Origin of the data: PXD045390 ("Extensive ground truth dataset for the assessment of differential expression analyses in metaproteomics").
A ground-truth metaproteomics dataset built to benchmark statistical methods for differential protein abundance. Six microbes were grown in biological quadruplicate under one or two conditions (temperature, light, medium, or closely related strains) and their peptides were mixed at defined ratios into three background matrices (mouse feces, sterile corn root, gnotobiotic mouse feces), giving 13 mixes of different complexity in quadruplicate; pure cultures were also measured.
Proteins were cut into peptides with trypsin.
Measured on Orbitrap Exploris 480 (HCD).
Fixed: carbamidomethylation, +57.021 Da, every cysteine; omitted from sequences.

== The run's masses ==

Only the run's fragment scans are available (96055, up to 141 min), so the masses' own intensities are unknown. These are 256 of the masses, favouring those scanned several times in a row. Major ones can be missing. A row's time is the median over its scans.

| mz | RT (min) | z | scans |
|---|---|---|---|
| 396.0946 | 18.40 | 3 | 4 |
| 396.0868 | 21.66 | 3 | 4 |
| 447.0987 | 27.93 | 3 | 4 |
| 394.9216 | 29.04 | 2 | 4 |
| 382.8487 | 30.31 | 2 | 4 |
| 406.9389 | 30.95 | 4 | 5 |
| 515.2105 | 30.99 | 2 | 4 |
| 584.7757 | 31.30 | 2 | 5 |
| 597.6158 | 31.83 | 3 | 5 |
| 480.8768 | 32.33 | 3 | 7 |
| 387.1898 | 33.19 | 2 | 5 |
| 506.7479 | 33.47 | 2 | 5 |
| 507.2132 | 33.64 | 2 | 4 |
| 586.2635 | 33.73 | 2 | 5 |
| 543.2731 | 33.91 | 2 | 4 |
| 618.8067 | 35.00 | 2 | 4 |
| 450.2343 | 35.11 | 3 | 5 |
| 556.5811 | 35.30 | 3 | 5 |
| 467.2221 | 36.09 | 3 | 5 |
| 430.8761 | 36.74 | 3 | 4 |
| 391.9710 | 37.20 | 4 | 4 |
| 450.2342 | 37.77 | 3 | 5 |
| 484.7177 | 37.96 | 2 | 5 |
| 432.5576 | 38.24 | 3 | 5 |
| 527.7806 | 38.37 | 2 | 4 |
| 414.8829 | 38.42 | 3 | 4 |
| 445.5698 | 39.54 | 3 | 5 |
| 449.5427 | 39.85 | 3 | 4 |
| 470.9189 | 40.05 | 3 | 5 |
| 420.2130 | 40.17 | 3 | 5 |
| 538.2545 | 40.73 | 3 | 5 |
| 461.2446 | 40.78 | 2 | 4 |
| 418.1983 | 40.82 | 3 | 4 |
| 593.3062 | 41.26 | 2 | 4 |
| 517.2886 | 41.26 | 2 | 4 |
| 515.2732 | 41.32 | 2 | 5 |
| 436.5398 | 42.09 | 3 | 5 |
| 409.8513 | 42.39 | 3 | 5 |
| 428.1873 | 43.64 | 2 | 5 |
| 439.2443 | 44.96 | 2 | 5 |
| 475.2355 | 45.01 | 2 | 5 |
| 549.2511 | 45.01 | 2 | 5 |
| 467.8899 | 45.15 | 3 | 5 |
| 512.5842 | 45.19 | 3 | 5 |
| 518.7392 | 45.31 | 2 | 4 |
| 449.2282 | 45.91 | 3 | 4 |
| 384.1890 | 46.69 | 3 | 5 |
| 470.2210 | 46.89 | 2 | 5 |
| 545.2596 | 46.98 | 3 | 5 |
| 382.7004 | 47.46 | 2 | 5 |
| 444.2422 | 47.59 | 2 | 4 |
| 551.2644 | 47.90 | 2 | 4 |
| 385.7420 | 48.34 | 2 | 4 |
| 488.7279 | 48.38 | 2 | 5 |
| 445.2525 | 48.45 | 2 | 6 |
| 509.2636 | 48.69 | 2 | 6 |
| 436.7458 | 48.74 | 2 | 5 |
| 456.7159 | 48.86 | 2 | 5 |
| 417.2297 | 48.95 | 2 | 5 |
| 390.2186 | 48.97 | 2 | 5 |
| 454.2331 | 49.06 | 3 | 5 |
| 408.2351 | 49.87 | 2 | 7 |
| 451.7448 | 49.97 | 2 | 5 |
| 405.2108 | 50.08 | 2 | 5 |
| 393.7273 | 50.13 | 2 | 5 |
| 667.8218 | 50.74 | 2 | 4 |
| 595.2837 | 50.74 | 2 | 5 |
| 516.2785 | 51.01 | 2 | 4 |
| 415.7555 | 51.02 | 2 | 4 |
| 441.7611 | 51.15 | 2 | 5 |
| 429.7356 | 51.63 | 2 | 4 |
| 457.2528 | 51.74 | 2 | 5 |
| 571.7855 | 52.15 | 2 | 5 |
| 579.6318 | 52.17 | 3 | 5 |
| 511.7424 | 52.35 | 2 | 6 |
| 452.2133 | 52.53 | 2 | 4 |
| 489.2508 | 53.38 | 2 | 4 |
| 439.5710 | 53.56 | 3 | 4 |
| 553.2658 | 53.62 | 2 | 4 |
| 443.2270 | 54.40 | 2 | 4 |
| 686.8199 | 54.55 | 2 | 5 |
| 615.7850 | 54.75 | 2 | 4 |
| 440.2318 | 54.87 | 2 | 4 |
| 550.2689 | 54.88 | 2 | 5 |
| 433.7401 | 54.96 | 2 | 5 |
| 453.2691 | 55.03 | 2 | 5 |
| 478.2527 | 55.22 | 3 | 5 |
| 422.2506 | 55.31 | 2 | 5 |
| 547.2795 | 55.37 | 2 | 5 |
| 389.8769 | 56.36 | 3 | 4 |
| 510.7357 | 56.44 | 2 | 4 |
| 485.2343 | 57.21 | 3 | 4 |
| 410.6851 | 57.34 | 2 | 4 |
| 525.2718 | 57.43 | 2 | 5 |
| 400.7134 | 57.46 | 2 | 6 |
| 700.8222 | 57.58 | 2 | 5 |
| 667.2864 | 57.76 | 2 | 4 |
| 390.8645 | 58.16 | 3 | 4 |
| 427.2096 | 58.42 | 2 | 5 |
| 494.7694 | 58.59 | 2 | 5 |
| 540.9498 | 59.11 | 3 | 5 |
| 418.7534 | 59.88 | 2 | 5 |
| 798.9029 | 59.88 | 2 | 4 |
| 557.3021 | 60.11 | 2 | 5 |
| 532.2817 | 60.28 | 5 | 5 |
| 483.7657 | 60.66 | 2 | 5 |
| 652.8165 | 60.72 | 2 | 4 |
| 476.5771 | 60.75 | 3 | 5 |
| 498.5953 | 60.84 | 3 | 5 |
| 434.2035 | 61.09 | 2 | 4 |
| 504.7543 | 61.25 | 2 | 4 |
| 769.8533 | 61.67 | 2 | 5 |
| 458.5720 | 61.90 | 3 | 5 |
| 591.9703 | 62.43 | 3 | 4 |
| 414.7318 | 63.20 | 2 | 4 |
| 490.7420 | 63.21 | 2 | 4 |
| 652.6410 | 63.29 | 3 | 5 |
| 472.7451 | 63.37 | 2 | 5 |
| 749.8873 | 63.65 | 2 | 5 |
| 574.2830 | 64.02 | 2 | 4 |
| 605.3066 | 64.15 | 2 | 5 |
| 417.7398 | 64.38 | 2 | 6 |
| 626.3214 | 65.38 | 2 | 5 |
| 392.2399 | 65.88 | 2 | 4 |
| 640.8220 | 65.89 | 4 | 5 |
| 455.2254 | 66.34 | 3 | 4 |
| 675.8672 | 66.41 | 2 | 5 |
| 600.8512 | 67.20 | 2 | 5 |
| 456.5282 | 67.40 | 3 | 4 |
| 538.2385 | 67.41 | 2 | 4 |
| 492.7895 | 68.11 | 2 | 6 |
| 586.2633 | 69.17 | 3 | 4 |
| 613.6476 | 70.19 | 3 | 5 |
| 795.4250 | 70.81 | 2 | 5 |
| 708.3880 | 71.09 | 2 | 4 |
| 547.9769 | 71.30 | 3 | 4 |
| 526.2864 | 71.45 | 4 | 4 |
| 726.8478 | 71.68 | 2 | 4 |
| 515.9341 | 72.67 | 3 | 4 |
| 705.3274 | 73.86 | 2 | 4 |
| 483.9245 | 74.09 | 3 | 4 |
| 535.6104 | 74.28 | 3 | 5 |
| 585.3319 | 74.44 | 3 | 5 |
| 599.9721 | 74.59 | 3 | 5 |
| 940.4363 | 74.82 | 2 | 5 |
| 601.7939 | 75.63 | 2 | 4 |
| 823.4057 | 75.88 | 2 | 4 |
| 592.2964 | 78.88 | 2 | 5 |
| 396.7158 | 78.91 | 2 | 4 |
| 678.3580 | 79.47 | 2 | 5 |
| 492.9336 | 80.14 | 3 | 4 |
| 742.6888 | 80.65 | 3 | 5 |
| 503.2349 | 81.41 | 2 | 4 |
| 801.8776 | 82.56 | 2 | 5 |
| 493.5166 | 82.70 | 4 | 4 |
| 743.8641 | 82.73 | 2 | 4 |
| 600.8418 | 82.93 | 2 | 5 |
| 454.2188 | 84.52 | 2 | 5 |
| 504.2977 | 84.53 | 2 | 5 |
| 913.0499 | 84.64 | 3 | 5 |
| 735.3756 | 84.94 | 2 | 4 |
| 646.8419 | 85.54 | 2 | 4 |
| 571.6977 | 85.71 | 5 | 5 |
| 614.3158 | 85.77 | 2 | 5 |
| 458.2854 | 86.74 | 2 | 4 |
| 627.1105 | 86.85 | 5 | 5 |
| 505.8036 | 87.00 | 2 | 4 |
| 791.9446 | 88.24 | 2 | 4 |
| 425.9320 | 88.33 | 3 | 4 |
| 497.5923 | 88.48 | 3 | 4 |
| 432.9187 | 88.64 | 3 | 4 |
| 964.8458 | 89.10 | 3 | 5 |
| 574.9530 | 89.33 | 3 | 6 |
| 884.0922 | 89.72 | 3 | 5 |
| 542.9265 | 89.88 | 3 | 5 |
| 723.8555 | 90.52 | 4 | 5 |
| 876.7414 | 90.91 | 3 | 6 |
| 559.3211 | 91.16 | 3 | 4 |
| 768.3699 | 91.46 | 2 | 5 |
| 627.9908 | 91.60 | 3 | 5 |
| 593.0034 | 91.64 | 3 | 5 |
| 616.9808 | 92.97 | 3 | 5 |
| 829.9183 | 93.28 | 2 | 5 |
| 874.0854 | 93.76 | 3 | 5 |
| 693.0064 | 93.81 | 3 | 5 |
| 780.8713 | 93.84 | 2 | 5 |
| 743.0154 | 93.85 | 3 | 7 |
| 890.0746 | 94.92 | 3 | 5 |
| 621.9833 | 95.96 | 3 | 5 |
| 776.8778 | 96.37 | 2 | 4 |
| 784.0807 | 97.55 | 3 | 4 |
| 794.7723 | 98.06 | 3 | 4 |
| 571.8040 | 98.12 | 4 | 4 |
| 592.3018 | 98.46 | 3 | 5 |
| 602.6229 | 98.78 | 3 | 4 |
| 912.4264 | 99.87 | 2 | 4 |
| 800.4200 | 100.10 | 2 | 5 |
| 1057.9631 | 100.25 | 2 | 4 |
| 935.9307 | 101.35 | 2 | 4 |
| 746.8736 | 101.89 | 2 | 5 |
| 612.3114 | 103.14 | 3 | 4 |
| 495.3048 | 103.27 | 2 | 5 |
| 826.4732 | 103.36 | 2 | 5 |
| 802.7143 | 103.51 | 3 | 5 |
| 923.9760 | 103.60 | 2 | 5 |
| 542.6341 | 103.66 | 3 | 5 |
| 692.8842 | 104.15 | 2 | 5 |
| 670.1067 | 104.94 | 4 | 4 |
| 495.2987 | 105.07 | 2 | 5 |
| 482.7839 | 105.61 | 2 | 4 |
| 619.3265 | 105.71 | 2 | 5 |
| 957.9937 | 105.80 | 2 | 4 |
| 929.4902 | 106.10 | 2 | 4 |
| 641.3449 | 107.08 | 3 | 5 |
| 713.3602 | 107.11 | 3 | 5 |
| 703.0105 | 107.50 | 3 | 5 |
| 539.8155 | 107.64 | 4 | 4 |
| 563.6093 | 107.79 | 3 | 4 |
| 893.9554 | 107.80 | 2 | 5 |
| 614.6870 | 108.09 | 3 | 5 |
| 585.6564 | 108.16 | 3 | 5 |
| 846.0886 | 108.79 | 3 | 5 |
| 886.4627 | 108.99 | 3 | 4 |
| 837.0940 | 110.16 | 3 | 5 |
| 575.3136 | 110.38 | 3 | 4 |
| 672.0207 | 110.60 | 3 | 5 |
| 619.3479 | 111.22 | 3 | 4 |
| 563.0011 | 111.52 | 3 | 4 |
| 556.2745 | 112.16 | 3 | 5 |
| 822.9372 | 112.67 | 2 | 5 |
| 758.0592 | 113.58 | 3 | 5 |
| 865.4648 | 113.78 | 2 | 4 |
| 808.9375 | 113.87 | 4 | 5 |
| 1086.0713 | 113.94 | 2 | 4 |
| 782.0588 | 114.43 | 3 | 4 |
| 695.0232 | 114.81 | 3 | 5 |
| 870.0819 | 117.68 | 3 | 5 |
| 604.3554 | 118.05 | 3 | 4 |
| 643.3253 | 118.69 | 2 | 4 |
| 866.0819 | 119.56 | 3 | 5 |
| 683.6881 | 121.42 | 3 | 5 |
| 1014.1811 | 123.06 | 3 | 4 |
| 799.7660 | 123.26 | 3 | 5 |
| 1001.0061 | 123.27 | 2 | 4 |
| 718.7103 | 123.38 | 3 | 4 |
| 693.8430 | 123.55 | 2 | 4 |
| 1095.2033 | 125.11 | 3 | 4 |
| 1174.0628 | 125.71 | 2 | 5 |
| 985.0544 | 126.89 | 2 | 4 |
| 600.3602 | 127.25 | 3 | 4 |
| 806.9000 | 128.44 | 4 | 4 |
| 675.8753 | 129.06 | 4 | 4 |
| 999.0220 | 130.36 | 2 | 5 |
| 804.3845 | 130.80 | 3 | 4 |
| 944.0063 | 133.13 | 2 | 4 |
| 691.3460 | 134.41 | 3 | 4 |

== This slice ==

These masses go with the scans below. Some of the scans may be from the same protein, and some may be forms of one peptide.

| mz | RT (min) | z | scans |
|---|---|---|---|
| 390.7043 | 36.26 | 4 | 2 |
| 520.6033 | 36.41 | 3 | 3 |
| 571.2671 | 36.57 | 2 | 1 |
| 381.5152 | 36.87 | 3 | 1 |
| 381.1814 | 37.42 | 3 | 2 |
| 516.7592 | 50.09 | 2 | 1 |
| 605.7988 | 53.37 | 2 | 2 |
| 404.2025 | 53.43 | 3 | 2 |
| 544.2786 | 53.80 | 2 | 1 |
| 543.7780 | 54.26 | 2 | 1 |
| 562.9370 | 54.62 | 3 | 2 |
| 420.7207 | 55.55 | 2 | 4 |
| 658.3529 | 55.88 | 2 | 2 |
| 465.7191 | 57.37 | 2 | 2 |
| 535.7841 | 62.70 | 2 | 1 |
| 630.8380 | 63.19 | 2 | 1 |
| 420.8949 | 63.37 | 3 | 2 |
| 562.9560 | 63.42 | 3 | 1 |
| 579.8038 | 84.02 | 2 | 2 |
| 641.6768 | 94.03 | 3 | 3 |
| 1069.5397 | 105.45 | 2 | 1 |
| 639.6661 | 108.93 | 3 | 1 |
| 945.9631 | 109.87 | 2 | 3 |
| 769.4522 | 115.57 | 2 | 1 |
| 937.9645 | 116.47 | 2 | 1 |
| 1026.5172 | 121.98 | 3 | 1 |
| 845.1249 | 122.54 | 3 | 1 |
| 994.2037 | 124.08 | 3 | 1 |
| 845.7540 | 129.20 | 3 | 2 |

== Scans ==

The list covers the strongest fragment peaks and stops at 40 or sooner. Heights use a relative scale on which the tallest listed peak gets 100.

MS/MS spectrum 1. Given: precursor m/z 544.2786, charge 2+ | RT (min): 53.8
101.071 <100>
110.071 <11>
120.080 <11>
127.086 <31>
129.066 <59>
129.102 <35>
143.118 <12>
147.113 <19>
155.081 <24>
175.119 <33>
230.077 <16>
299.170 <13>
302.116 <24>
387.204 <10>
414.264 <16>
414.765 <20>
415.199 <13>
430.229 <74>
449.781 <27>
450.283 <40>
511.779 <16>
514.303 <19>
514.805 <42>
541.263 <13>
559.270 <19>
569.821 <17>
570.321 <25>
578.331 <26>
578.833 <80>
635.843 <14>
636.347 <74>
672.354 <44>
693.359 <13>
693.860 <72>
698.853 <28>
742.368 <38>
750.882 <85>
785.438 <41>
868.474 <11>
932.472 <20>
Peak annotations:
127.09 → a2
129.10 → y1-H2O
147.11 → y1
155.08 → b2
302.12 → b3
387.20 → a4
415.20 → b4
430.23 → y4
511.78 → parent-CH4SO 2+
541.26 → y5-H2O
559.27 → y5
672.35 → y6
785.44 → y7
868.47 → y8-CH4SO
932.47 → y8
Suggested sequence: GPM[+15.9949]IIEPGEK with an M+1 precursor
Confidence: very strong
Protein: Large ribosomal subunit assembly factor BipA (typA, Q1MAP6, Rhizobium johnstonii)

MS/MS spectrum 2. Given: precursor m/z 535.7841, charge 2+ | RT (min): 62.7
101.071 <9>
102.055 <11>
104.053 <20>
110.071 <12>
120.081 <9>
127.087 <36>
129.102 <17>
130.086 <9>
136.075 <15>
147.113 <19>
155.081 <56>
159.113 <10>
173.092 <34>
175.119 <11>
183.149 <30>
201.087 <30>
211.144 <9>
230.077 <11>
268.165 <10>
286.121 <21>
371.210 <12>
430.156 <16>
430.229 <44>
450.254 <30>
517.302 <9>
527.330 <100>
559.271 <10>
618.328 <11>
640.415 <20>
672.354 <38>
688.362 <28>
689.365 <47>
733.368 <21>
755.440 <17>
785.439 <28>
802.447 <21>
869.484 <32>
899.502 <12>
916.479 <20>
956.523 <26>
Peak annotations:
102.06 → Imm-E
104.05 → Imm-M
127.09 → a2
129.10 → y1-H2O
130.09 → y1-NH3
147.11 → y1
155.08 → b2
286.12 → b3
430.23 → y4
559.27 → y5
672.35 → y6
785.44 → y7
916.48 → y8
Suggested sequence: GPMIIEPGEK
Confidence: very strong
Protein: Large ribosomal subunit assembly factor BipA (typA, Q1MAP6, Rhizobium johnstonii)
Another precursor seems to contribute: AENDLPAIAR [z=2] - y1 175.12, b2 201.09, b4 430.16, y5 527.33, y6 640.42, y7 755.44, y8 869.48

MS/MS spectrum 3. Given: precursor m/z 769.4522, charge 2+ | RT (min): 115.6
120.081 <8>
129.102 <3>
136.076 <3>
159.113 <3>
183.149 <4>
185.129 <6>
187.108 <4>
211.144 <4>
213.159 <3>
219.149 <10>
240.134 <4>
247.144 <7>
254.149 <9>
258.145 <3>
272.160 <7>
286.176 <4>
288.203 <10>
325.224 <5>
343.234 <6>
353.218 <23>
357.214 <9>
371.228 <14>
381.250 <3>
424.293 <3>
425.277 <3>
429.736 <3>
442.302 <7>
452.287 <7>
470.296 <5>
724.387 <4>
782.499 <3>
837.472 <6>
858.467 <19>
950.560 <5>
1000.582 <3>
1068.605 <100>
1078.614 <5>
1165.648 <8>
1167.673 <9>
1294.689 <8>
Peak annotations:
159.11 → internal SV-CO
183.15 → internal PL-CO
185.13 → b2
187.11 → internal SV
211.14 → internal PL
240.13 → internal ASV-H2O
254.15 → b3-H2O
258.15 → internal ASV
272.16 → b3
286.18 → internal SVV
288.20 → y2
343.23 → a4
353.22 → b4-H2O
357.21 → internal ASVV
371.23 → b4
429.74 → y8 2+
442.30 → a5
452.29 → b5-H2O
470.30 → b5
858.47 → y8
1068.61 → y10
1167.67 → y11
Suggested sequence: LASVVPLPTGSLDLR
Confidence: weak
Not ruled out: LASVVPIPTGSLDLR - weak
The sequence fits with Ile and with Leu.
Protein: Uncharacterized protein (pRL110399, Q1M5Y7, Rhizobium johnstonii)

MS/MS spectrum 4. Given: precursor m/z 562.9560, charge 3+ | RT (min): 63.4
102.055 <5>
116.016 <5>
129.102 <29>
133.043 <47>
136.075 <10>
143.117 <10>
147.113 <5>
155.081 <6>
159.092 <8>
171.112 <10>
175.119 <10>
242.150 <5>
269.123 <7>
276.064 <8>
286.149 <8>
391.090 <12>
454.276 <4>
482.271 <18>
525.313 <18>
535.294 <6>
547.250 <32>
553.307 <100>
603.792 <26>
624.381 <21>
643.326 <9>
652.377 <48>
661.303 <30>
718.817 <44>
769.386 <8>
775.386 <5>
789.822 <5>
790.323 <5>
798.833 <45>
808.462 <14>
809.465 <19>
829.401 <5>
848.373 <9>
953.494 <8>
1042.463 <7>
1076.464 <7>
Peak annotations:
102.06 → a1
129.10 → y1-H2O
147.11 → y1
535.29 → y10-H2O 2+
775.39 → y7
Suggested sequence: EAEGNVALKIEEAEGK
Confidence: weak
Protein: Large ribosomal subunit assembly factor BipA (typA, Q1MAP6, Rhizobium johnstonii), if the peptide is right
Another precursor seems to contribute: ERPVAVCDDISCWSQNRR [z=4] - y1 175.12, b2 286.15, b4 482.27, b5 553.31, b6 652.38, b9 1042.46

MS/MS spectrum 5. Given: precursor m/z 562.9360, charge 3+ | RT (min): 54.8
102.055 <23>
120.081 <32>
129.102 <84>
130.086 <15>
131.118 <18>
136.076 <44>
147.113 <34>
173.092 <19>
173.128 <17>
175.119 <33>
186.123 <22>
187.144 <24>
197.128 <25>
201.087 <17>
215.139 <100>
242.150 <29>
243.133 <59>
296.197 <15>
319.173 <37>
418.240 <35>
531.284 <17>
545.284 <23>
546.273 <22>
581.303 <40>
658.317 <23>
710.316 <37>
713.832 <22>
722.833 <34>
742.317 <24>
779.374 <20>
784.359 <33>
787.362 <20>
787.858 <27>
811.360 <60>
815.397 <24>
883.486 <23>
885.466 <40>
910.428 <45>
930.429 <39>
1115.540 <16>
Peak annotations:
102.06 → Imm-E
120.08 → Imm-F
136.08 → Imm-Y
173.09 → internal EA-CO
175.12 → y1
186.12 → internal GK
201.09 → internal EA
215.14 → a2
243.13 → b2
319.17 → y3
418.24 → y4
581.30 → y5
658.32 → y12 2+
713.83 → y13-H2O 2+
722.83 → y13 2+
787.36 → y14 2+
787.86 → y14 2+ iso1
815.40 → y7
930.43 → y8
1115.54 → y10
Suggested sequence: IEEAEGKDSFYVSGR
Confidence: very strong
Protein: Large ribosomal subunit assembly factor BipA (typA, Q1MAP6, Rhizobium johnstonii)

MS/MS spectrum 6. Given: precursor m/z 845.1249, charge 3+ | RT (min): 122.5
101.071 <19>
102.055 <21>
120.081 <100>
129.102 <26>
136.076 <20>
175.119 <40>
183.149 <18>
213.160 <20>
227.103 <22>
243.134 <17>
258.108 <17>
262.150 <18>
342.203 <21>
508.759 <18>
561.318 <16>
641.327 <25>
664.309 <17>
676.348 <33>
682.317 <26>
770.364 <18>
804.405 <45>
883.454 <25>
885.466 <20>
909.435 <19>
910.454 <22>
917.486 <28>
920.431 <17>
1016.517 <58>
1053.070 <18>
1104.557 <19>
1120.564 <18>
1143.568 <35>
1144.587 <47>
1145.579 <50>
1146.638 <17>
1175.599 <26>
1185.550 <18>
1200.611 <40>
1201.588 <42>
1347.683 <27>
Peak annotations: none
Suggested sequence: no peptide assigned

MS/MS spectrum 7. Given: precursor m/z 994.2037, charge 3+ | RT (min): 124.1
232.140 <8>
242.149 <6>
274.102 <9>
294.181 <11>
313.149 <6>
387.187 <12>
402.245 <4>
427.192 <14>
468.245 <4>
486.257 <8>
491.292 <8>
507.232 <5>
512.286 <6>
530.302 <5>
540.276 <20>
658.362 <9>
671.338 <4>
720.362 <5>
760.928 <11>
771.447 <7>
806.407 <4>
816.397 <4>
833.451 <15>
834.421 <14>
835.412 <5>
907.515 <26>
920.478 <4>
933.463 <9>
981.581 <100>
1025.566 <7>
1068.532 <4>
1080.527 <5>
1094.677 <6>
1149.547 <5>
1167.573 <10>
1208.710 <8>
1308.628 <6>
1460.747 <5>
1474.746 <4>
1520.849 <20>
Peak annotations:
232.14 → y2
242.15 → internal LQ
274.10 → b3
294.18 → internal PPV
313.15 → internal PSQ
387.19 → b4
402.25 → y4
427.19 → internal PSQN
468.25 → b5-H2O
486.26 → b5
491.29 → y9 2+
530.30 → y5
540.28 → internal PSQNI
658.36 → y6
671.34 → b7
760.93 → y14 2+
771.45 → y7
816.40 → b8-H2O
907.52 → y17 2+
933.46 → b9
981.58 → y9
1080.53 → b10
1094.68 → y10
1149.55 → b11-H2O
1167.57 → b11
1208.71 → y11
1460.75 → b14
1520.85 → y14
Suggested sequence: SADLVQGYVFSPPVPSQNIPLLQQGIGR
Confidence: very strong
Protein: Transmembrane sensory box GGDEF/EAL protein (RL4139, Q1MBQ5, Rhizobium johnstonii)

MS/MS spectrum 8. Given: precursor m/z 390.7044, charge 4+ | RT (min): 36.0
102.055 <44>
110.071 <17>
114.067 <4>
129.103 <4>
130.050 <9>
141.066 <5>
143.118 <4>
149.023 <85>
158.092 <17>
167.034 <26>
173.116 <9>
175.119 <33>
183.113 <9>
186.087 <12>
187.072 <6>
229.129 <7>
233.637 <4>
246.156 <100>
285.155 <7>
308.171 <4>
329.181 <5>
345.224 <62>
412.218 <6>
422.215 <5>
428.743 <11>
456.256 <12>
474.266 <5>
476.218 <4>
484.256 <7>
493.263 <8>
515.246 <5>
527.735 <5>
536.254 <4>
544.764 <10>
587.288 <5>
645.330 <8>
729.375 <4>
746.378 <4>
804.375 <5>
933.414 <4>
Peak annotations:
102.06 → Imm-E
158.09 → y1-NH3
175.12 → y1
183.11 → b2-NH3
329.18 → b3
412.22 → b4-CH4SO
428.74 → y8 2+
476.22 → b4
484.26 → y9-H2O 2+
493.26 → y9 2+
587.29 → y6
Suggested sequence: KAEM[+15.9949]VELRPSGGNR
Confidence: strong
Protein: Large ribosomal subunit assembly factor BipA (typA, Q1MAP6, Rhizobium johnstonii)
Another precursor seems to contribute: NAVHIGHSTGGGEVAR [z=4] - b2 186.09, y2 246.16, b3 285.16, y3 345.22, b4 422.22, y4 474.27, y7 645.33, b7 729.38, y8 746.38

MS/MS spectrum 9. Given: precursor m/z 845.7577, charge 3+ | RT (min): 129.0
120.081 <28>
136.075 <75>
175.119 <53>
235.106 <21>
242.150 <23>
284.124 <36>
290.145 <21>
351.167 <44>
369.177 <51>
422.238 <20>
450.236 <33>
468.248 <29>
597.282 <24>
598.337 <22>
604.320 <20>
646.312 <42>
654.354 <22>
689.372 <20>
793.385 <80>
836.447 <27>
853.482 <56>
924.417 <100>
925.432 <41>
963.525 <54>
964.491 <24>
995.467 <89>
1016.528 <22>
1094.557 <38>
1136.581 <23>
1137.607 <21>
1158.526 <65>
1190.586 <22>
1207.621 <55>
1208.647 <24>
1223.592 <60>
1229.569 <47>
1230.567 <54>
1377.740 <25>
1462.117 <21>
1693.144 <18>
Peak annotations:
120.08 → Imm-F
136.08 → Imm-Y
175.12 → y1
235.11 → internal AY
242.15 → internal AVA
284.12 → internal PGE
290.15 → y2
646.31 → y5
793.39 → y6
836.45 → b9-NH3
853.48 → b9
924.42 → y7
925.43 → y17-H2O 2+
995.47 → y8
1136.58 → b12
1158.53 → y9
1190.59 → b13-NH3
1207.62 → b13
1229.57 → y10
1230.57 → y10 iso1
1377.74 → b15
Suggested sequence: VN[+0.9840]GVLLANAPGEAVAYAMFNLEDR
Confidence: moderate
Not ruled out: VNGVLLAN[+0.9840]APGEAVAYAMFNLEDR - very weak
Same sequence; the site is what is uncertain.
Protein: Large ribosomal subunit assembly factor BipA (typA, Q1MAP6, Rhizobium johnstonii)

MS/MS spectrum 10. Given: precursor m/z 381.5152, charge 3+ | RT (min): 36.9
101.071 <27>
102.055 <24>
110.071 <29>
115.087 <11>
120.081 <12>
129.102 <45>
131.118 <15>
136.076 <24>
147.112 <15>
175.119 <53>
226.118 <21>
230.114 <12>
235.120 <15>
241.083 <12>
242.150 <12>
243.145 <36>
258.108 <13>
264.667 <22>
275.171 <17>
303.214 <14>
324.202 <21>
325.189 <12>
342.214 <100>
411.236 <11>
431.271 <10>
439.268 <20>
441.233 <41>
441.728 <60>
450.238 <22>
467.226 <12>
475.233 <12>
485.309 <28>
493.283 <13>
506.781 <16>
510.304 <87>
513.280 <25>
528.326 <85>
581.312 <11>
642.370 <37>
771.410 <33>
Peak annotations:
136.08 → Imm-Y
175.12 → y1
475.23 → y4
Suggested sequence: KM[+15.9949]YLDANDR with an M+1 precursor
Confidence: weak
Protein: Large ribosomal subunit assembly factor BipA (typA, Q1MAP6, Rhizobium johnstonii), if the peptide is right

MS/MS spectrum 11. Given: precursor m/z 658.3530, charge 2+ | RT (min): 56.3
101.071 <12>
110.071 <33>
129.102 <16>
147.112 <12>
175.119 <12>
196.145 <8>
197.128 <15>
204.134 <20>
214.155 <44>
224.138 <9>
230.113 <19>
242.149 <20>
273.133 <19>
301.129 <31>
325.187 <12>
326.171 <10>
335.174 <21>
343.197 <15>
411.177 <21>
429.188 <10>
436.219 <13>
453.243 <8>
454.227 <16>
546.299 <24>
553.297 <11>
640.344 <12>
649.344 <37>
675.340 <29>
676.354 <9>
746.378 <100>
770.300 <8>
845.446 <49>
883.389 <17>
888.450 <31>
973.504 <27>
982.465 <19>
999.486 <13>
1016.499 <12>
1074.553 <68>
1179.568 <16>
Peak annotations:
101.07 → a1
175.12 → y1
214.16 → a2
224.14 → b2-H2O
230.11 → internal TQ
242.15 → b2
325.19 → b3-H2O
326.17 → b3-NH3
343.20 → b3
453.24 → b4-H2O
454.23 → b4-NH3
546.30 → y5
553.30 → b5-NH3
649.34 → parent-H2O 2+
675.34 → y6
746.38 → y7
845.45 → y8
973.50 → y9
1074.55 → y10
Suggested sequence: QLTQVAEGNLSR
Confidence: very strong
Protein: Transmembrane sensory box GGDEF/EAL protein (RL4139, Q1MBQ5, Rhizobium johnstonii)
Another precursor seems to contribute: HYQPDEIVMGK [z=2] - y1 147.11, y2 204.13, b2 301.13, y3 335.17, b3 429.19, b7 883.39, y8 888.45, b8 982.47, y9 1016.50, y10 1179.57

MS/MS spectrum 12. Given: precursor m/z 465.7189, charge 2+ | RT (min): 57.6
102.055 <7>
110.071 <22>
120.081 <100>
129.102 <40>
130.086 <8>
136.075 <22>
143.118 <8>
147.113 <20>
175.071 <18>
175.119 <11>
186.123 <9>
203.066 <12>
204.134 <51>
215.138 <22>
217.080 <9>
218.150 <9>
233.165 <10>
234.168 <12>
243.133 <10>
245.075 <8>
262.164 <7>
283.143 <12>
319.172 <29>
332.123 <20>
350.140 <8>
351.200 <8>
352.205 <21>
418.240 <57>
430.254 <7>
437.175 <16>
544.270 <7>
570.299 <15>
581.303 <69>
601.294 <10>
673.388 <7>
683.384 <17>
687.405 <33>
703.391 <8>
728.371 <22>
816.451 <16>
Relative to scan 5, the neutral mass is about 756.36 Da lighter. Recurring here: that scan's y1, y3, y4 and y5.
Peak annotations:
120.08 → Imm-F
136.08 → Imm-Y
175.07 → a2
175.12 → y1
203.07 → b2
319.17 → y3
332.12 → b3-H2O
418.24 → y4
581.30 → y5
728.37 → y6
Suggested sequence: DSFYVSGR
Confidence: very strong
Protein: Large ribosomal subunit assembly factor BipA (typA, Q1MAP6, Rhizobium johnstonii)

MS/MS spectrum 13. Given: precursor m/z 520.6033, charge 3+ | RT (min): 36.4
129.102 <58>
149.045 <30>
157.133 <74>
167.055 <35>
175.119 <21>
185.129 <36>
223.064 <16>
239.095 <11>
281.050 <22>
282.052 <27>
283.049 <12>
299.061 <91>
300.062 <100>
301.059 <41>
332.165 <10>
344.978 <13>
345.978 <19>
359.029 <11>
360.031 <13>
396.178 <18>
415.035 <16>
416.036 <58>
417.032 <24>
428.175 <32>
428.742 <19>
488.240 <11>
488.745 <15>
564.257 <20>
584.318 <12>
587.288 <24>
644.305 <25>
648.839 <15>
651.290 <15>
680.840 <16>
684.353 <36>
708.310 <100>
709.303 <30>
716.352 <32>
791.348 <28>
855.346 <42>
The same neutral mass as scan 8, in a different charge state and at about the same time. The peaks in common include that scan's y1, y6 and y8 2+.
Peak annotations:
175.12 → y1
428.74 → y8 2+
587.29 → y6
648.84 → y12-CH4SO 2+
680.84 → y12 2+
684.35 → b13-H2O 2+
716.35 → y13 2+
Suggested sequence: KAEM[+15.9949]VELRPSGGNR
Confidence: strong
Protein: Large ribosomal subunit assembly factor BipA (typA, Q1MAP6, Rhizobium johnstonii)
Another precursor seems to contribute: ALM[+15.9949]GSNM[+15.9949]QR [z=2] - b2 185.13, b3 332.17, y4 564.26, y5 651.29, y6 708.31, y7 855.35

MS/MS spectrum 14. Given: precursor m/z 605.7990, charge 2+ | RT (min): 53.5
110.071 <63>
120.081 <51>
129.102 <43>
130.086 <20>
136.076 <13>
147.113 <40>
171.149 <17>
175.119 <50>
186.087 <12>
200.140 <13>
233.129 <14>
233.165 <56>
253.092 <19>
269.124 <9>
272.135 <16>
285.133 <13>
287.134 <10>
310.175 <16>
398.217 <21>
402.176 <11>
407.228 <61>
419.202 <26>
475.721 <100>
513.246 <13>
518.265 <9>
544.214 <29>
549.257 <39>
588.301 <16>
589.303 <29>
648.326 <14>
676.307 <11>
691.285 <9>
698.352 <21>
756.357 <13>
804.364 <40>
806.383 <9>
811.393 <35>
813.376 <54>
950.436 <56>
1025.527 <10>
Peak annotations:
110.07 → Imm-H
120.08 → Imm-F
129.10 → y1-H2O
130.09 → y1-NH3
136.08 → Imm-Y
147.11 → y1
233.17 → a2
253.09 → internal HD
285.13 → internal FH
310.18 → y2
398.22 → b3
407.23 → y3
475.72 → y7 2+
513.25 → b4
518.27 → y4-NH3
544.21 → internal HDYQ
549.26 → y8 2+
676.31 → b5
698.35 → y5
804.36 → b6
813.38 → y6
950.44 → y7
Suggested sequence: LFHDYQPYK
Confidence: very strong
Protein: Large ribosomal subunit assembly factor BipA (typA, Q1MAP6, Rhizobium johnstonii)
Another precursor seems to contribute: GQTIYVTDASR [z=2] - y1 175.12, b2 186.09, b3 287.13, y6 648.33, y7 811.39, y9 1025.53

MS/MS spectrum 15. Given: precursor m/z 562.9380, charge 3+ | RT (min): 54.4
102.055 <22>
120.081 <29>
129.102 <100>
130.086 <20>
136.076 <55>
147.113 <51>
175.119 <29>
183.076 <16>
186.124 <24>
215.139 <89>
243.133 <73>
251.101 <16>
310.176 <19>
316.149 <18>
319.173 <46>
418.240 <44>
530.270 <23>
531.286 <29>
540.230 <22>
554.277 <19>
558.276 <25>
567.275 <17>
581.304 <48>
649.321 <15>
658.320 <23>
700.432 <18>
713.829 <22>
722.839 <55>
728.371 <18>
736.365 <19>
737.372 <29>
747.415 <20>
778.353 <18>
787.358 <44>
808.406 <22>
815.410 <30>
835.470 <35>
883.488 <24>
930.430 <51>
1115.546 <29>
Same precursor as scan 5 and at about the same time. Recurring here: scan 5's y4, y5, y7, y8, y10, y12 2+, y13 2+ and y14 2+.
Peak annotations:
102.06 → Imm-E
120.08 → Imm-F
136.08 → Imm-Y
175.12 → y1
186.12 → internal GK
215.14 → a2
243.13 → b2
319.17 → y3
418.24 → y4
558.28 → y10 2+
581.30 → y5
658.32 → y12 2+
713.83 → y13-H2O 2+
722.84 → y13 2+
728.37 → y6
778.35 → y14-H2O 2+
787.36 → y14 2+
815.41 → y7
930.43 → y8
1115.55 → y10
Suggested sequence: IEEAEGKDSFYVSGR
Confidence: very strong
Protein: Large ribosomal subunit assembly factor BipA (typA, Q1MAP6, Rhizobium johnstonii)

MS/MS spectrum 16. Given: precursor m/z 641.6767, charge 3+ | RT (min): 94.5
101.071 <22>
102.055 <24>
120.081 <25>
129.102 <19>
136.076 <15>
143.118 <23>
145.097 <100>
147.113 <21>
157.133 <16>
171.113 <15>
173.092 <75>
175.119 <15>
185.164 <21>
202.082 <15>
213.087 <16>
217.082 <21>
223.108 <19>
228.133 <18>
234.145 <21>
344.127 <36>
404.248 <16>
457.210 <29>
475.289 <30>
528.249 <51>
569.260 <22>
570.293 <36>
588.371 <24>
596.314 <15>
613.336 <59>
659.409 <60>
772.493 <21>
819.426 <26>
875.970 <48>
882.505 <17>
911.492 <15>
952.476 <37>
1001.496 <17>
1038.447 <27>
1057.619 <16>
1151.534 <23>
Peak annotations:
101.07 → Imm-Q
102.06 → Imm-E
129.10 → y1-H2O
143.12 → internal GL-CO
145.10 → a2
147.11 → y1
171.11 → internal GL
173.09 → b2
234.15 → y2
404.25 → y4
475.29 → y5
588.37 → y6
659.41 → y7
772.49 → y8
819.43 → y16 2+
875.97 → y17 2+
911.49 → y18 2+
1038.45 → b10
1057.62 → y11
1151.53 → b11
Suggested sequence: TAIDEAHQGDIIAIAGLSK
Confidence: very strong
Protein: Large ribosomal subunit assembly factor BipA (typA, Q1MAP6, Rhizobium johnstonii)

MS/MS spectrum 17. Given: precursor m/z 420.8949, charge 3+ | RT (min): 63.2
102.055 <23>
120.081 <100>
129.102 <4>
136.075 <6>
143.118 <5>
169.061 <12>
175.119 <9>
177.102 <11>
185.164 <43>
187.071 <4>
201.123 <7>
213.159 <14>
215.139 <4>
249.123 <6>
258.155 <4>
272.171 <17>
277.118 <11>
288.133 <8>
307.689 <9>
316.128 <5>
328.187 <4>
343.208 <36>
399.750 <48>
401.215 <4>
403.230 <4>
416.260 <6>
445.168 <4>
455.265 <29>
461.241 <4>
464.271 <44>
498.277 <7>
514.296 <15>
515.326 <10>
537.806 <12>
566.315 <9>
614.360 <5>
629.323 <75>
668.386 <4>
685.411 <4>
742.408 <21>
Peak annotations:
102.06 → a1
120.08 → Imm-F
169.06 → b2-H2O
175.12 → y1
187.07 → b2
249.12 → internal FE-CO
258.16 → y4 2+
272.17 → y2
277.12 → internal FE
307.69 → y5 2+
316.13 → b3-H2O
343.21 → y6 2+
399.75 → y7 2+
445.17 → b4-H2O
455.27 → y8-H2O 2+
461.24 → internal FELA
464.27 → y8 2+
498.28 → y4-NH3
537.81 → y9 2+
566.32 → y10 2+
668.39 → y6-NH3
685.41 → y6
Suggested sequence: EGFELAVSRPR
Confidence: very strong
Protein: Large ribosomal subunit assembly factor BipA (typA, Q1MAP6, Rhizobium johnstonii)
Another precursor seems to contribute: VLDLEPR [z=2] - b2 213.16, b3 328.19, y3 401.22, y4 514.30, y5 629.32, y6 742.41

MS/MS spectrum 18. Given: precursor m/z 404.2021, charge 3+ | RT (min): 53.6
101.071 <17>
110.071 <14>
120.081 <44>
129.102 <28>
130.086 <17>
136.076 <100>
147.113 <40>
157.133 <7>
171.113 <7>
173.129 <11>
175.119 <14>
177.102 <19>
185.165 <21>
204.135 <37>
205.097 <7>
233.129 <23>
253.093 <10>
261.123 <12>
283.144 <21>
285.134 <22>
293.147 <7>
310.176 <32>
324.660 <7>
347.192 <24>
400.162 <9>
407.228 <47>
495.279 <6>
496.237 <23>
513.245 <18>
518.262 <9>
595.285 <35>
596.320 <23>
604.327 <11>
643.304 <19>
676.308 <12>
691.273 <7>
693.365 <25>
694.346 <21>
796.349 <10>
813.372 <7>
The same neutral mass as scan 14, at another charge and at about the same time. The peaks in common include that scan's b4, b5, y1, y2, y3 and y6.
Peak annotations:
101.07 → Imm-Q
110.07 → Imm-H
120.08 → Imm-F
129.10 → y1-H2O
130.09 → y1-NH3
136.08 → Imm-Y
147.11 → y1
233.13 → internal PY-CO
253.09 → internal HD
261.12 → internal PY
285.13 → internal FH
293.15 → y2-NH3
310.18 → y2
400.16 → internal FHD
407.23 → y3
513.25 → b4
518.26 → y4-NH3
676.31 → b5
796.35 → y6-NH3
813.37 → y6
Suggested sequence: LFHDYQPYK
Confidence: very strong
Protein: Large ribosomal subunit assembly factor BipA (typA, Q1MAP6, Rhizobium johnstonii)

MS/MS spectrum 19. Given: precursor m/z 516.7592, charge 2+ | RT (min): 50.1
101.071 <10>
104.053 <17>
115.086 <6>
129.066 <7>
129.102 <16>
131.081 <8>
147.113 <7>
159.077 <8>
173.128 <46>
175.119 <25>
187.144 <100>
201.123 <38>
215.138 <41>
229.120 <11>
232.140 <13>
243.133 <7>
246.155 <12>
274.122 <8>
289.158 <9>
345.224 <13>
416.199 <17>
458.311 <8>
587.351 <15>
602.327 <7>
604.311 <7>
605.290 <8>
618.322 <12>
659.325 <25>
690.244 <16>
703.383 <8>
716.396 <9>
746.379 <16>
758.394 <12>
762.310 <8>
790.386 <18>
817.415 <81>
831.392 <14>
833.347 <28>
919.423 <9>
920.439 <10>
Peak annotations:
175.12 → y1
215.14 → a2
243.13 → b2
246.16 → y2
790.39 → y7
919.42 → y8
Suggested sequence: IECAEALAR
Confidence: moderate
Protein: Transmembrane sensory box GGDEF/EAL protein (RL4139, Q1MBQ5, Rhizobium johnstonii), if the peptide is right
Another precursor seems to contribute: GGDSEEIIGR [z=2] - y2 232.14, y3 345.22, y4 458.31, y5 587.35, y6 716.40

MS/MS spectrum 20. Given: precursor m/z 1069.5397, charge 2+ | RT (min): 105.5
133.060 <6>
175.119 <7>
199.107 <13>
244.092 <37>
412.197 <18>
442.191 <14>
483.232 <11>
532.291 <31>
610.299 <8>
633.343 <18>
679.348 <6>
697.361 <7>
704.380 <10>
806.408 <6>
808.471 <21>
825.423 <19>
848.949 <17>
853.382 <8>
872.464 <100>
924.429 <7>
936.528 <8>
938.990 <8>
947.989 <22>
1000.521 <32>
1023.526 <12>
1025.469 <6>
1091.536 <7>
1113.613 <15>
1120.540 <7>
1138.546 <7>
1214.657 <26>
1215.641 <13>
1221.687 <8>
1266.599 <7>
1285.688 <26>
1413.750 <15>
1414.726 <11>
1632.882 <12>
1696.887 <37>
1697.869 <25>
Peak annotations: none
Suggested sequence: unidentified

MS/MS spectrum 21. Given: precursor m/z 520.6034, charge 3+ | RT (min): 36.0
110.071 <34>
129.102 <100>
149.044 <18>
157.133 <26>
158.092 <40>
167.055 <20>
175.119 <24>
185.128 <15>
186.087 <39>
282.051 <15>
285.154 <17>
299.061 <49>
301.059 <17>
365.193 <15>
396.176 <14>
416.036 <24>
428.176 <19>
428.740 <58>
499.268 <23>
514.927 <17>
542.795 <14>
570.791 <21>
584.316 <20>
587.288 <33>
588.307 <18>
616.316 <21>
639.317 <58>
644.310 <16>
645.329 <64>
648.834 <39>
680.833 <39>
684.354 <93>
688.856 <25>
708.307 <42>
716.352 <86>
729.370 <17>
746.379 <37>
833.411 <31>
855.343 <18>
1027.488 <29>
Same neutral mass as scan 8, in a different charge state and at about the same time. The peaks in common include that scan's y1, y6 and y8 2+.
Peak annotations:
158.09 → y1-NH3
175.12 → y1
428.74 → y8 2+
499.27 → parent-CH4SO 3+
514.93 → parent-NH3 3+
542.80 → y10 2+
570.79 → b10-NH3 2+
584.32 → y11-CH4SO 2+
587.29 → y6
616.32 → y11 2+
648.83 → y12-CH4SO 2+
680.83 → y12 2+
684.35 → y13-CH4SO 2+
716.35 → y13 2+
Suggested sequence: KAEM[+15.9949]VELRPSGGNR
Confidence: very strong
Protein: Large ribosomal subunit assembly factor BipA (typA, Q1MAP6, Rhizobium johnstonii)

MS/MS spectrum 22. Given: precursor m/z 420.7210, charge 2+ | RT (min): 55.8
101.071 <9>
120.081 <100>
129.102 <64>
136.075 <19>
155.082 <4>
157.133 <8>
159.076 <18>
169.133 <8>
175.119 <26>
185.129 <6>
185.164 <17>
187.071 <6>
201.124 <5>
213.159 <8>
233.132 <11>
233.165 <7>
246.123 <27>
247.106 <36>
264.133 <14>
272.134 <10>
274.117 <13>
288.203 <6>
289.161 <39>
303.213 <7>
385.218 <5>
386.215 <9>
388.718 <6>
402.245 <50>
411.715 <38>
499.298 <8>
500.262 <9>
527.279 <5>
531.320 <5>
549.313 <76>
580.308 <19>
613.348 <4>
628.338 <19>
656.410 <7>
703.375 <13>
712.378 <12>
Peak annotations:
175.12 → y1
272.13 → y2-NH3
289.16 → y2
386.22 → y3
411.72 → parent-H2O 2+
500.26 → y4
Suggested sequence: KPDNPNR
Confidence: moderate
Not ruled out: SFGFNLR - very weak
Another sequence also explains some of the peaks.
Protein: Transmembrane sensory box GGDEF/EAL protein (RL4139, Q1MBQ5, Rhizobium johnstonii), if the peptide is right

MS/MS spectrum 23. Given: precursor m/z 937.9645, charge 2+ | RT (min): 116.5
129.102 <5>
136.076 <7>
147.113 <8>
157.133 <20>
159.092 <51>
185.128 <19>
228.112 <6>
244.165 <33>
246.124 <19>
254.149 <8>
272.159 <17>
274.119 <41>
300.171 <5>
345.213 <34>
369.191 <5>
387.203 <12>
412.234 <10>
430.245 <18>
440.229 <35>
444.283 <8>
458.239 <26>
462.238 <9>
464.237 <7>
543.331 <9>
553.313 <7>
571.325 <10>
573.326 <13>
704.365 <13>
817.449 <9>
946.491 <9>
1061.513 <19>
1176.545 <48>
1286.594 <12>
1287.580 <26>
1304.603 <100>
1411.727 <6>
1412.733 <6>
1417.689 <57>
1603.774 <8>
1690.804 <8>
Peak annotations:
129.10 → y1-H2O
147.11 → y1
157.13 → a2
159.09 → Imm-W
185.13 → b2
244.17 → y2
246.12 → internal SW-CO
254.15 → b3-H2O
272.16 → b3
274.12 → internal SW
300.17 → internal WI
345.21 → y3
369.19 → internal LSW-H2O
387.20 → internal LSW
430.25 → a4
440.23 → b4-H2O
444.28 → y4
458.24 → b4
543.33 → a5
553.31 → b5-H2O
571.33 → b5
573.33 → y5
704.37 → y6
817.45 → y7
946.49 → y8
1061.51 → y9
1176.55 → y10
1286.59 → y11-H2O
1287.58 → y11-NH3
1304.60 → y11
1417.69 → y12
1603.77 → y13
1690.80 → y14
Suggested sequence: ALSWIQDDELMEVTPK
Confidence: very strong
Protein: Large ribosomal subunit assembly factor BipA (typA, Q1MAP6, Rhizobium johnstonii)

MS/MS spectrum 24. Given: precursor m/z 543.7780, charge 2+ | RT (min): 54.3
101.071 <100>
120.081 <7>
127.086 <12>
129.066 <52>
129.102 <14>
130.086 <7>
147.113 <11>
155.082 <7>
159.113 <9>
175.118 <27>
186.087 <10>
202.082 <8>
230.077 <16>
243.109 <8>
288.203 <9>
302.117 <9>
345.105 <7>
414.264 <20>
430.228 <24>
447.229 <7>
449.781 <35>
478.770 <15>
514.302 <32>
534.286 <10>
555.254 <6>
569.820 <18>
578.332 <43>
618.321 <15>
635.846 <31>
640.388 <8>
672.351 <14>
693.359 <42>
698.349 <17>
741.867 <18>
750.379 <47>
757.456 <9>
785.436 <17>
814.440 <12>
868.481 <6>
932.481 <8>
Compared with scan 2, this peptide measures about 15.99 Da heavier. The peaks in common include that scan's b2, y1, y4, y6 and y7. Shifted by that mass: that scan's b3 to 302.12, y8 to 932.48.
Peak annotations:
127.09 → a2
129.10 → y1-H2O
130.09 → y1-NH3
147.11 → y1
155.08 → b2
302.12 → b3
430.23 → y4
672.35 → y6
785.44 → y7
868.48 → y8-CH4SO
932.48 → y8
Suggested sequence: GPM[+15.9949]IIEPGEK
Confidence: strong
Protein: Large ribosomal subunit assembly factor BipA (typA, Q1MAP6, Rhizobium johnstonii)

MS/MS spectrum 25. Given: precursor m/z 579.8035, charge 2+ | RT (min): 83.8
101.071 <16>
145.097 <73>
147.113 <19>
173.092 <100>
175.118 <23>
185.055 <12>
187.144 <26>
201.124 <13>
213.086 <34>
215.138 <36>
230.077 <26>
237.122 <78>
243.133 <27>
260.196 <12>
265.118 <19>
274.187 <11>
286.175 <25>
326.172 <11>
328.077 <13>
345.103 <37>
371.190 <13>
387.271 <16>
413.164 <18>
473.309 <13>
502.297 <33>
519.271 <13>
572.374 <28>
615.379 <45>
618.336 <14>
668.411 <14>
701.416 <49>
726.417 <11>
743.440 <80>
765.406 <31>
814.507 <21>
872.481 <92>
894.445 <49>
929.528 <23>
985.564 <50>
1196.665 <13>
Peak annotations:
147.11 → y1
230.08 → b2
260.20 → y2
328.08 → b3-NH3
345.10 → b3
473.31 → y4
572.37 → y5
701.42 → y6
814.51 → y7
929.53 → y8
Suggested sequence: DNDLEVNVLK
Confidence: very strong
Protein: Large ribosomal subunit assembly factor BipA (typA, Q1MAP6, Rhizobium johnstonii)
Another precursor seems to contribute: TALEQIDLVR [z=2] - b2 173.09, y1 175.12, y2 274.19, b3 286.18, y3 387.27, y4 502.30, y5 615.38, y6 743.44, y7 872.48, y8 985.56

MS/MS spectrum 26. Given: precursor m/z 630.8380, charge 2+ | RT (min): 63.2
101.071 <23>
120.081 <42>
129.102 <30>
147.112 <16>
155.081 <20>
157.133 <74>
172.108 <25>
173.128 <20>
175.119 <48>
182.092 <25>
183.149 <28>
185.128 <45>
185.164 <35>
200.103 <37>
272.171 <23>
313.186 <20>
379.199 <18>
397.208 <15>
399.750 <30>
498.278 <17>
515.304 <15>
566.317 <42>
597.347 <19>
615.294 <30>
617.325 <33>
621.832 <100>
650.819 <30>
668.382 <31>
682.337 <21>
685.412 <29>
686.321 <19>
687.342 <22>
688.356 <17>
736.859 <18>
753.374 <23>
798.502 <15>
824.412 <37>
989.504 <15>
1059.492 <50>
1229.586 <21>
Same neutral mass as scan 17, at another charge and at about the same time. Recurring here: that scan's y1, y2, y6, y7 2+ and y10 2+.
Peak annotations:
120.08 → Imm-F
175.12 → y1
272.17 → y2
399.75 → y7 2+
498.28 → y4-NH3
515.30 → y4
566.32 → y10 2+
597.35 → y5-NH3
621.83 → parent-H2O 2+
668.38 → y6-NH3
685.41 → y6
989.50 → b9
Suggested sequence: EGFELAVSRPR
Confidence: very strong
Protein: Large ribosomal subunit assembly factor BipA (typA, Q1MAP6, Rhizobium johnstonii)
Another precursor seems to contribute: ALAGM[+15.9949]AECMIAANQHQR [z=3] - b2 185.13, b4 313.19, y5 682.34, y6 753.37, y7 824.41

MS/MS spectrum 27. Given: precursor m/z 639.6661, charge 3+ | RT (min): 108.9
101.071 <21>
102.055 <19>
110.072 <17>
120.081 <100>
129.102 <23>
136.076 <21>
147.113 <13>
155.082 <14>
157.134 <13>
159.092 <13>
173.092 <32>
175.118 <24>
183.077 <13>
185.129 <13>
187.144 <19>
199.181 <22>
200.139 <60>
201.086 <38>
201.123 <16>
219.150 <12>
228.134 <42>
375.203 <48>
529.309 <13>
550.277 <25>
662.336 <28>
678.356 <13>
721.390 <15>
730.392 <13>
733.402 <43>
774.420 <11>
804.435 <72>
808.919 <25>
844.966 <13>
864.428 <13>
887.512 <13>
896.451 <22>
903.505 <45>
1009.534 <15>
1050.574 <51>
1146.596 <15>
Peak annotations:
101.07 → Imm-Q
102.06 → a1
110.07 → Imm-H
120.08 → Imm-F
173.09 → a2
175.12 → y1
183.08 → b2-H2O
201.09 → b2
550.28 → y4
808.92 → y14 2+
896.45 → y7
1009.53 → y8
1146.60 → y9
Suggested sequence: EAVSAQALHLAFQPMFR with an M+1 precursor
Confidence: strong
Protein: Transmembrane sensory box GGDEF/EAL protein (RL4139, Q1MBQ5, Rhizobium johnstonii)

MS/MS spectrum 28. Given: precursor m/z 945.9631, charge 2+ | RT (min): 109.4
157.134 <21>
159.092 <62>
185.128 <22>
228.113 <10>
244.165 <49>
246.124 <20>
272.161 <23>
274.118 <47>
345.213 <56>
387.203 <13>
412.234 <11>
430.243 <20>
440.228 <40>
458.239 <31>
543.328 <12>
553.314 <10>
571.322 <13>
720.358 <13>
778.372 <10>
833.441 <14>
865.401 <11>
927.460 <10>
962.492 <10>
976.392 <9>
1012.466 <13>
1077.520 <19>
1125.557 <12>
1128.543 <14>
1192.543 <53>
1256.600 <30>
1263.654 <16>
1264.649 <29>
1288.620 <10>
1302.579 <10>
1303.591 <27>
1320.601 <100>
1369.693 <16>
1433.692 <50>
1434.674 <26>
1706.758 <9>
Relative to scan 23, this peptide measures about 16.00 Da heavier. Recurring here: that scan's b2, b3, b4, b5, y2 and y3. Moved by the same mass: that scan's y6 to 720.36, y7 to 833.44, y8 to 962.49, y9 to 1077.52, y10 to 1192.54.
Peak annotations:
157.13 → a2
159.09 → Imm-W
185.13 → b2
244.17 → y2
246.12 → internal SW-CO
272.16 → b3
274.12 → internal SW
345.21 → y3
387.20 → internal LSW
430.24 → a4
440.23 → b4-H2O
458.24 → b4
543.33 → a5
553.31 → b5-H2O
571.32 → b5
720.36 → y6
833.44 → y7
962.49 → y8
1077.52 → y9
1128.54 → y10-CH4SO
1192.54 → y10
1256.60 → y11-CH4SO
1302.58 → y11-H2O
1320.60 → y11
1433.69 → y12
Suggested sequence: ALSWIQDDELM[+15.9949]EVTPK
Confidence: very strong
Protein: Large ribosomal subunit assembly factor BipA (typA, Q1MAP6, Rhizobium johnstonii)

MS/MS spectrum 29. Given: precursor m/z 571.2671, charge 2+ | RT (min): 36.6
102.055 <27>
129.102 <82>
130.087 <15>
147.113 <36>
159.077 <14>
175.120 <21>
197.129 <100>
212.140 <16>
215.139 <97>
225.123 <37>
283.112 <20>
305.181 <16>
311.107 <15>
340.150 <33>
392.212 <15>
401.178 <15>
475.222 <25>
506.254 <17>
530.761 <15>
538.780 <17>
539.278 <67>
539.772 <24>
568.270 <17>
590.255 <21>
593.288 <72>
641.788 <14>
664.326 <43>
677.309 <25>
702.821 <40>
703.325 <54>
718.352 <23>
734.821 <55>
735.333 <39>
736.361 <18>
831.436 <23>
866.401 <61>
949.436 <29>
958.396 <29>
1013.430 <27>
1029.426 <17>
Peak annotations:
175.12 → y1
212.14 → b2-CH4SO
475.22 → y4
590.26 → y5
703.33 → y6
866.40 → y7
949.44 → y8-CH4SO
1013.43 → y8
Suggested sequence: KM[+15.9949]YLDANDR
Confidence: very strong
Protein: Large ribosomal subunit assembly factor BipA (typA, Q1MAP6, Rhizobium johnstonii)
Another precursor seems to contribute: ELDAM[+15.9949]REDAASNSGTK [z=3] - y1 147.11, y3 305.18, y4 392.21, y5 506.25, y6 593.29, y7 664.33

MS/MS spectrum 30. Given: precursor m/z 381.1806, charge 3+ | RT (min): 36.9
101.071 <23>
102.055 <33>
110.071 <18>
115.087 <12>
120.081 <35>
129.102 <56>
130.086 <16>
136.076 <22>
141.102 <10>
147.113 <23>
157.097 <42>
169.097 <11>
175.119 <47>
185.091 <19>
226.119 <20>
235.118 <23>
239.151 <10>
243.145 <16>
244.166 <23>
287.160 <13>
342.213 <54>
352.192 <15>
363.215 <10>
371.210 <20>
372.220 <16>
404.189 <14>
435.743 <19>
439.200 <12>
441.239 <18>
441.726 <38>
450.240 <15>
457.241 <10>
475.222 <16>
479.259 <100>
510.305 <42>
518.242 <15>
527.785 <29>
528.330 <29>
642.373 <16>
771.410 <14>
Peak annotations:
136.08 → Imm-Y
175.12 → y1
235.12 → y6 3+
404.19 → y3
439.20 → b3
475.22 → y4
Suggested sequence: KM[+15.9949]YLDANDR
Confidence: strong
Protein: Large ribosomal subunit assembly factor BipA (typA, Q1MAP6, Rhizobium johnstonii)
Another precursor seems to contribute: NKVPALQENPQKR [z=4] - b2 243.15, b3 342.21, b5 510.31, y5 642.37, y6 771.41

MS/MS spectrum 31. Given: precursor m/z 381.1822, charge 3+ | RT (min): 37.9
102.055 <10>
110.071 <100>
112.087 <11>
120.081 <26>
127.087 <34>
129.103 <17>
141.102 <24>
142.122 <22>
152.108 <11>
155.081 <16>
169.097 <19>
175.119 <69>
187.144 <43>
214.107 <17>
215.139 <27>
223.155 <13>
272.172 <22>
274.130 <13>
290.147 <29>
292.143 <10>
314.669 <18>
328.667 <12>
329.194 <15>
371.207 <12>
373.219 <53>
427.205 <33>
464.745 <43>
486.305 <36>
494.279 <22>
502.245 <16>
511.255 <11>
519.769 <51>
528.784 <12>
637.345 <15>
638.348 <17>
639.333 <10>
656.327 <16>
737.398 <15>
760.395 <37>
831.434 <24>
Peak annotations:
112.09 → Imm-R-NH3
175.12 → y1
290.15 → y2
Suggested sequence: KM[+15.9949]YLDANDR
Confidence: weak
Protein: Large ribosomal subunit assembly factor BipA (typA, Q1MAP6, Rhizobium johnstonii), if the peptide is right
Another precursor seems to contribute: GPHINHLTPR [z=3] - b2 155.08, y2 272.17, b3 292.14, y3 373.22, y4 486.31, b6 656.33

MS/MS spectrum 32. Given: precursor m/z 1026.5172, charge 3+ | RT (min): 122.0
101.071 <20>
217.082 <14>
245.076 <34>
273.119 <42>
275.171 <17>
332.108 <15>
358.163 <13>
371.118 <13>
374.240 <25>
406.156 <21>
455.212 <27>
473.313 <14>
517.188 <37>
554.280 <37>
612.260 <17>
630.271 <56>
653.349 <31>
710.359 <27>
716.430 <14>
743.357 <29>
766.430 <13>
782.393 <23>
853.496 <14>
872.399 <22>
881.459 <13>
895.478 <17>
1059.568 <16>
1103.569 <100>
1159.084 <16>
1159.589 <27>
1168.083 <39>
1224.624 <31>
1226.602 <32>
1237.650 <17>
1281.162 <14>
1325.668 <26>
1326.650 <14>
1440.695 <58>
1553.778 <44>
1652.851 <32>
Peak annotations:
101.07 → Imm-Q
217.08 → a2
245.08 → b2
273.12 → internal SGQ
275.17 → y2
332.11 → b3
358.16 → internal VEE
371.12 → b4-H2O
374.24 → y3
455.21 → internal EPVE
473.31 → y4
517.19 → b5
554.28 → internal PVEEV
612.26 → b6-H2O
630.27 → b6
653.35 → internal PVEEVV
716.43 → y7
743.36 → b7
853.50 → y8
872.40 → b8
1103.57 → y20 2+
1159.08 → y21-H2O 2+
1159.59 → y21-H2O 2+ iso1
1168.08 → y21 2+
1224.62 → y22 2+
1226.60 → y11
1281.16 → y23 2+
1325.67 → y12
1440.70 → y13
1553.78 → y14
1652.85 → y15
Suggested sequence: DESGQLLEPVEEVVIDVDEEHSGVVVQK
Confidence: strong
Protein: Large ribosomal subunit assembly factor BipA (typA, Q1MAP6, Rhizobium johnstonii)

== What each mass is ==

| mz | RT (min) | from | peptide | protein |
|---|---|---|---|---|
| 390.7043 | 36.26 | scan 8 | KAEM[+15.9949]VELRPSGGNR | typA |
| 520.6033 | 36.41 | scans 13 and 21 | KAEM[+15.9949]VELRPSGGNR | typA |
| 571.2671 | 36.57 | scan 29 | KM[+15.9949]YLDANDR | typA |
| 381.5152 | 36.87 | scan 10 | KM[+15.9949]YLDANDR with an M+1 precursor (only a guess) | typA, if the peptide is right |
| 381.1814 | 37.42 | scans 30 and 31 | KM[+15.9949]YLDANDR | typA |
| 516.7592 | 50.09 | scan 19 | IECAEALAR (uncertain) | Transmembrane sensory box GGDEF/EAL protein (Q1MBQ5), if the peptide is right |
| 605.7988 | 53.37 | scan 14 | LFHDYQPYK | typA |
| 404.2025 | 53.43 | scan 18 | LFHDYQPYK | typA |
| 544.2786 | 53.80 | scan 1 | GPM[+15.9949]IIEPGEK with an M+1 precursor | typA |
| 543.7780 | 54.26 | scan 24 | GPM[+15.9949]IIEPGEK | typA |
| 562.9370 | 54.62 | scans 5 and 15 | IEEAEGKDSFYVSGR | typA |
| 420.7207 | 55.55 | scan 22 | KPDNPNR (uncertain) | Transmembrane sensory box GGDEF/EAL protein (Q1MBQ5), if the peptide is right |
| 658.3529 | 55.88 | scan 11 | QLTQVAEGNLSR | Transmembrane sensory box GGDEF/EAL protein (Q1MBQ5) |
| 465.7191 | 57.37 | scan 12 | DSFYVSGR | typA |
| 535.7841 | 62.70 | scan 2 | GPMIIEPGEK | typA |
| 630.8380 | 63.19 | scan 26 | EGFELAVSRPR | typA |
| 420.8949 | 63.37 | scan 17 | EGFELAVSRPR | typA |
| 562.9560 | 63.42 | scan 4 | EAEGNVALKIEEAEGK (uncertain) | typA, if the peptide is right |
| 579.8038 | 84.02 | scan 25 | DNDLEVNVLK | typA |
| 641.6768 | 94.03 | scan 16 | TAIDEAHQGDIIAIAGLSK | typA |
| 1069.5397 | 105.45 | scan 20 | unknown | - |
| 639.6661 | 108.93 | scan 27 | EAVSAQALHLAFQPMFR with an M+1 precursor | Transmembrane sensory box GGDEF/EAL protein (Q1MBQ5) |
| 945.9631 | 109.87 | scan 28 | ALSWIQDDELM[+15.9949]EVTPK | typA |
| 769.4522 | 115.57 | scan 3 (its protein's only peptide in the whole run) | LASVVPLPTGSLDLR (I or L uncertain) | Uncharacterized protein (Q1M5Y7) (rests on one peptide) |
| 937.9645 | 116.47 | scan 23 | ALSWIQDDELMEVTPK | typA |
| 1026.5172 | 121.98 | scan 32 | DESGQLLEPVEEVVIDVDEEHSGVVVQK | typA |
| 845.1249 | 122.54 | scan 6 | unknown | - |
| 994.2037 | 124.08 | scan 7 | SADLVQGYVFSPPVPSQNIPLLQQGIGR | Transmembrane sensory box GGDEF/EAL protein (Q1MBQ5) |
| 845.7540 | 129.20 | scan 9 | VN[+0.9840]GVLLANAPGEAVAYAMFNLEDR (site uncertain) | typA |

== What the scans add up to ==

- Scans 1, 2, 5, 8, 9, 12, 13, 14, 15, 16, 17, 18, 21, 23, 24, 25, 26, 28, 29, 30 and 32: 12 peptides of Large ribosomal subunit assembly factor BipA (typA, Q1MAP6, Rhizobium johnstonii). These scans cover residues 262-280, 346-360, 375-385, 391-418, 423-436, 468-476, 483-516, 529-538, 567-582 and 588-596 of its 606 residues. Scans 4, 10 and 31 may belong here too.
- Scans 7, 11 and 27: 3 peptides of Transmembrane sensory box GGDEF/EAL protein (RL4139, Q1MBQ5, Rhizobium johnstonii). These scans cover residues 278-289, 513-529 and 729-756 of its 767 residues. Scans 19 and 22 may belong here too.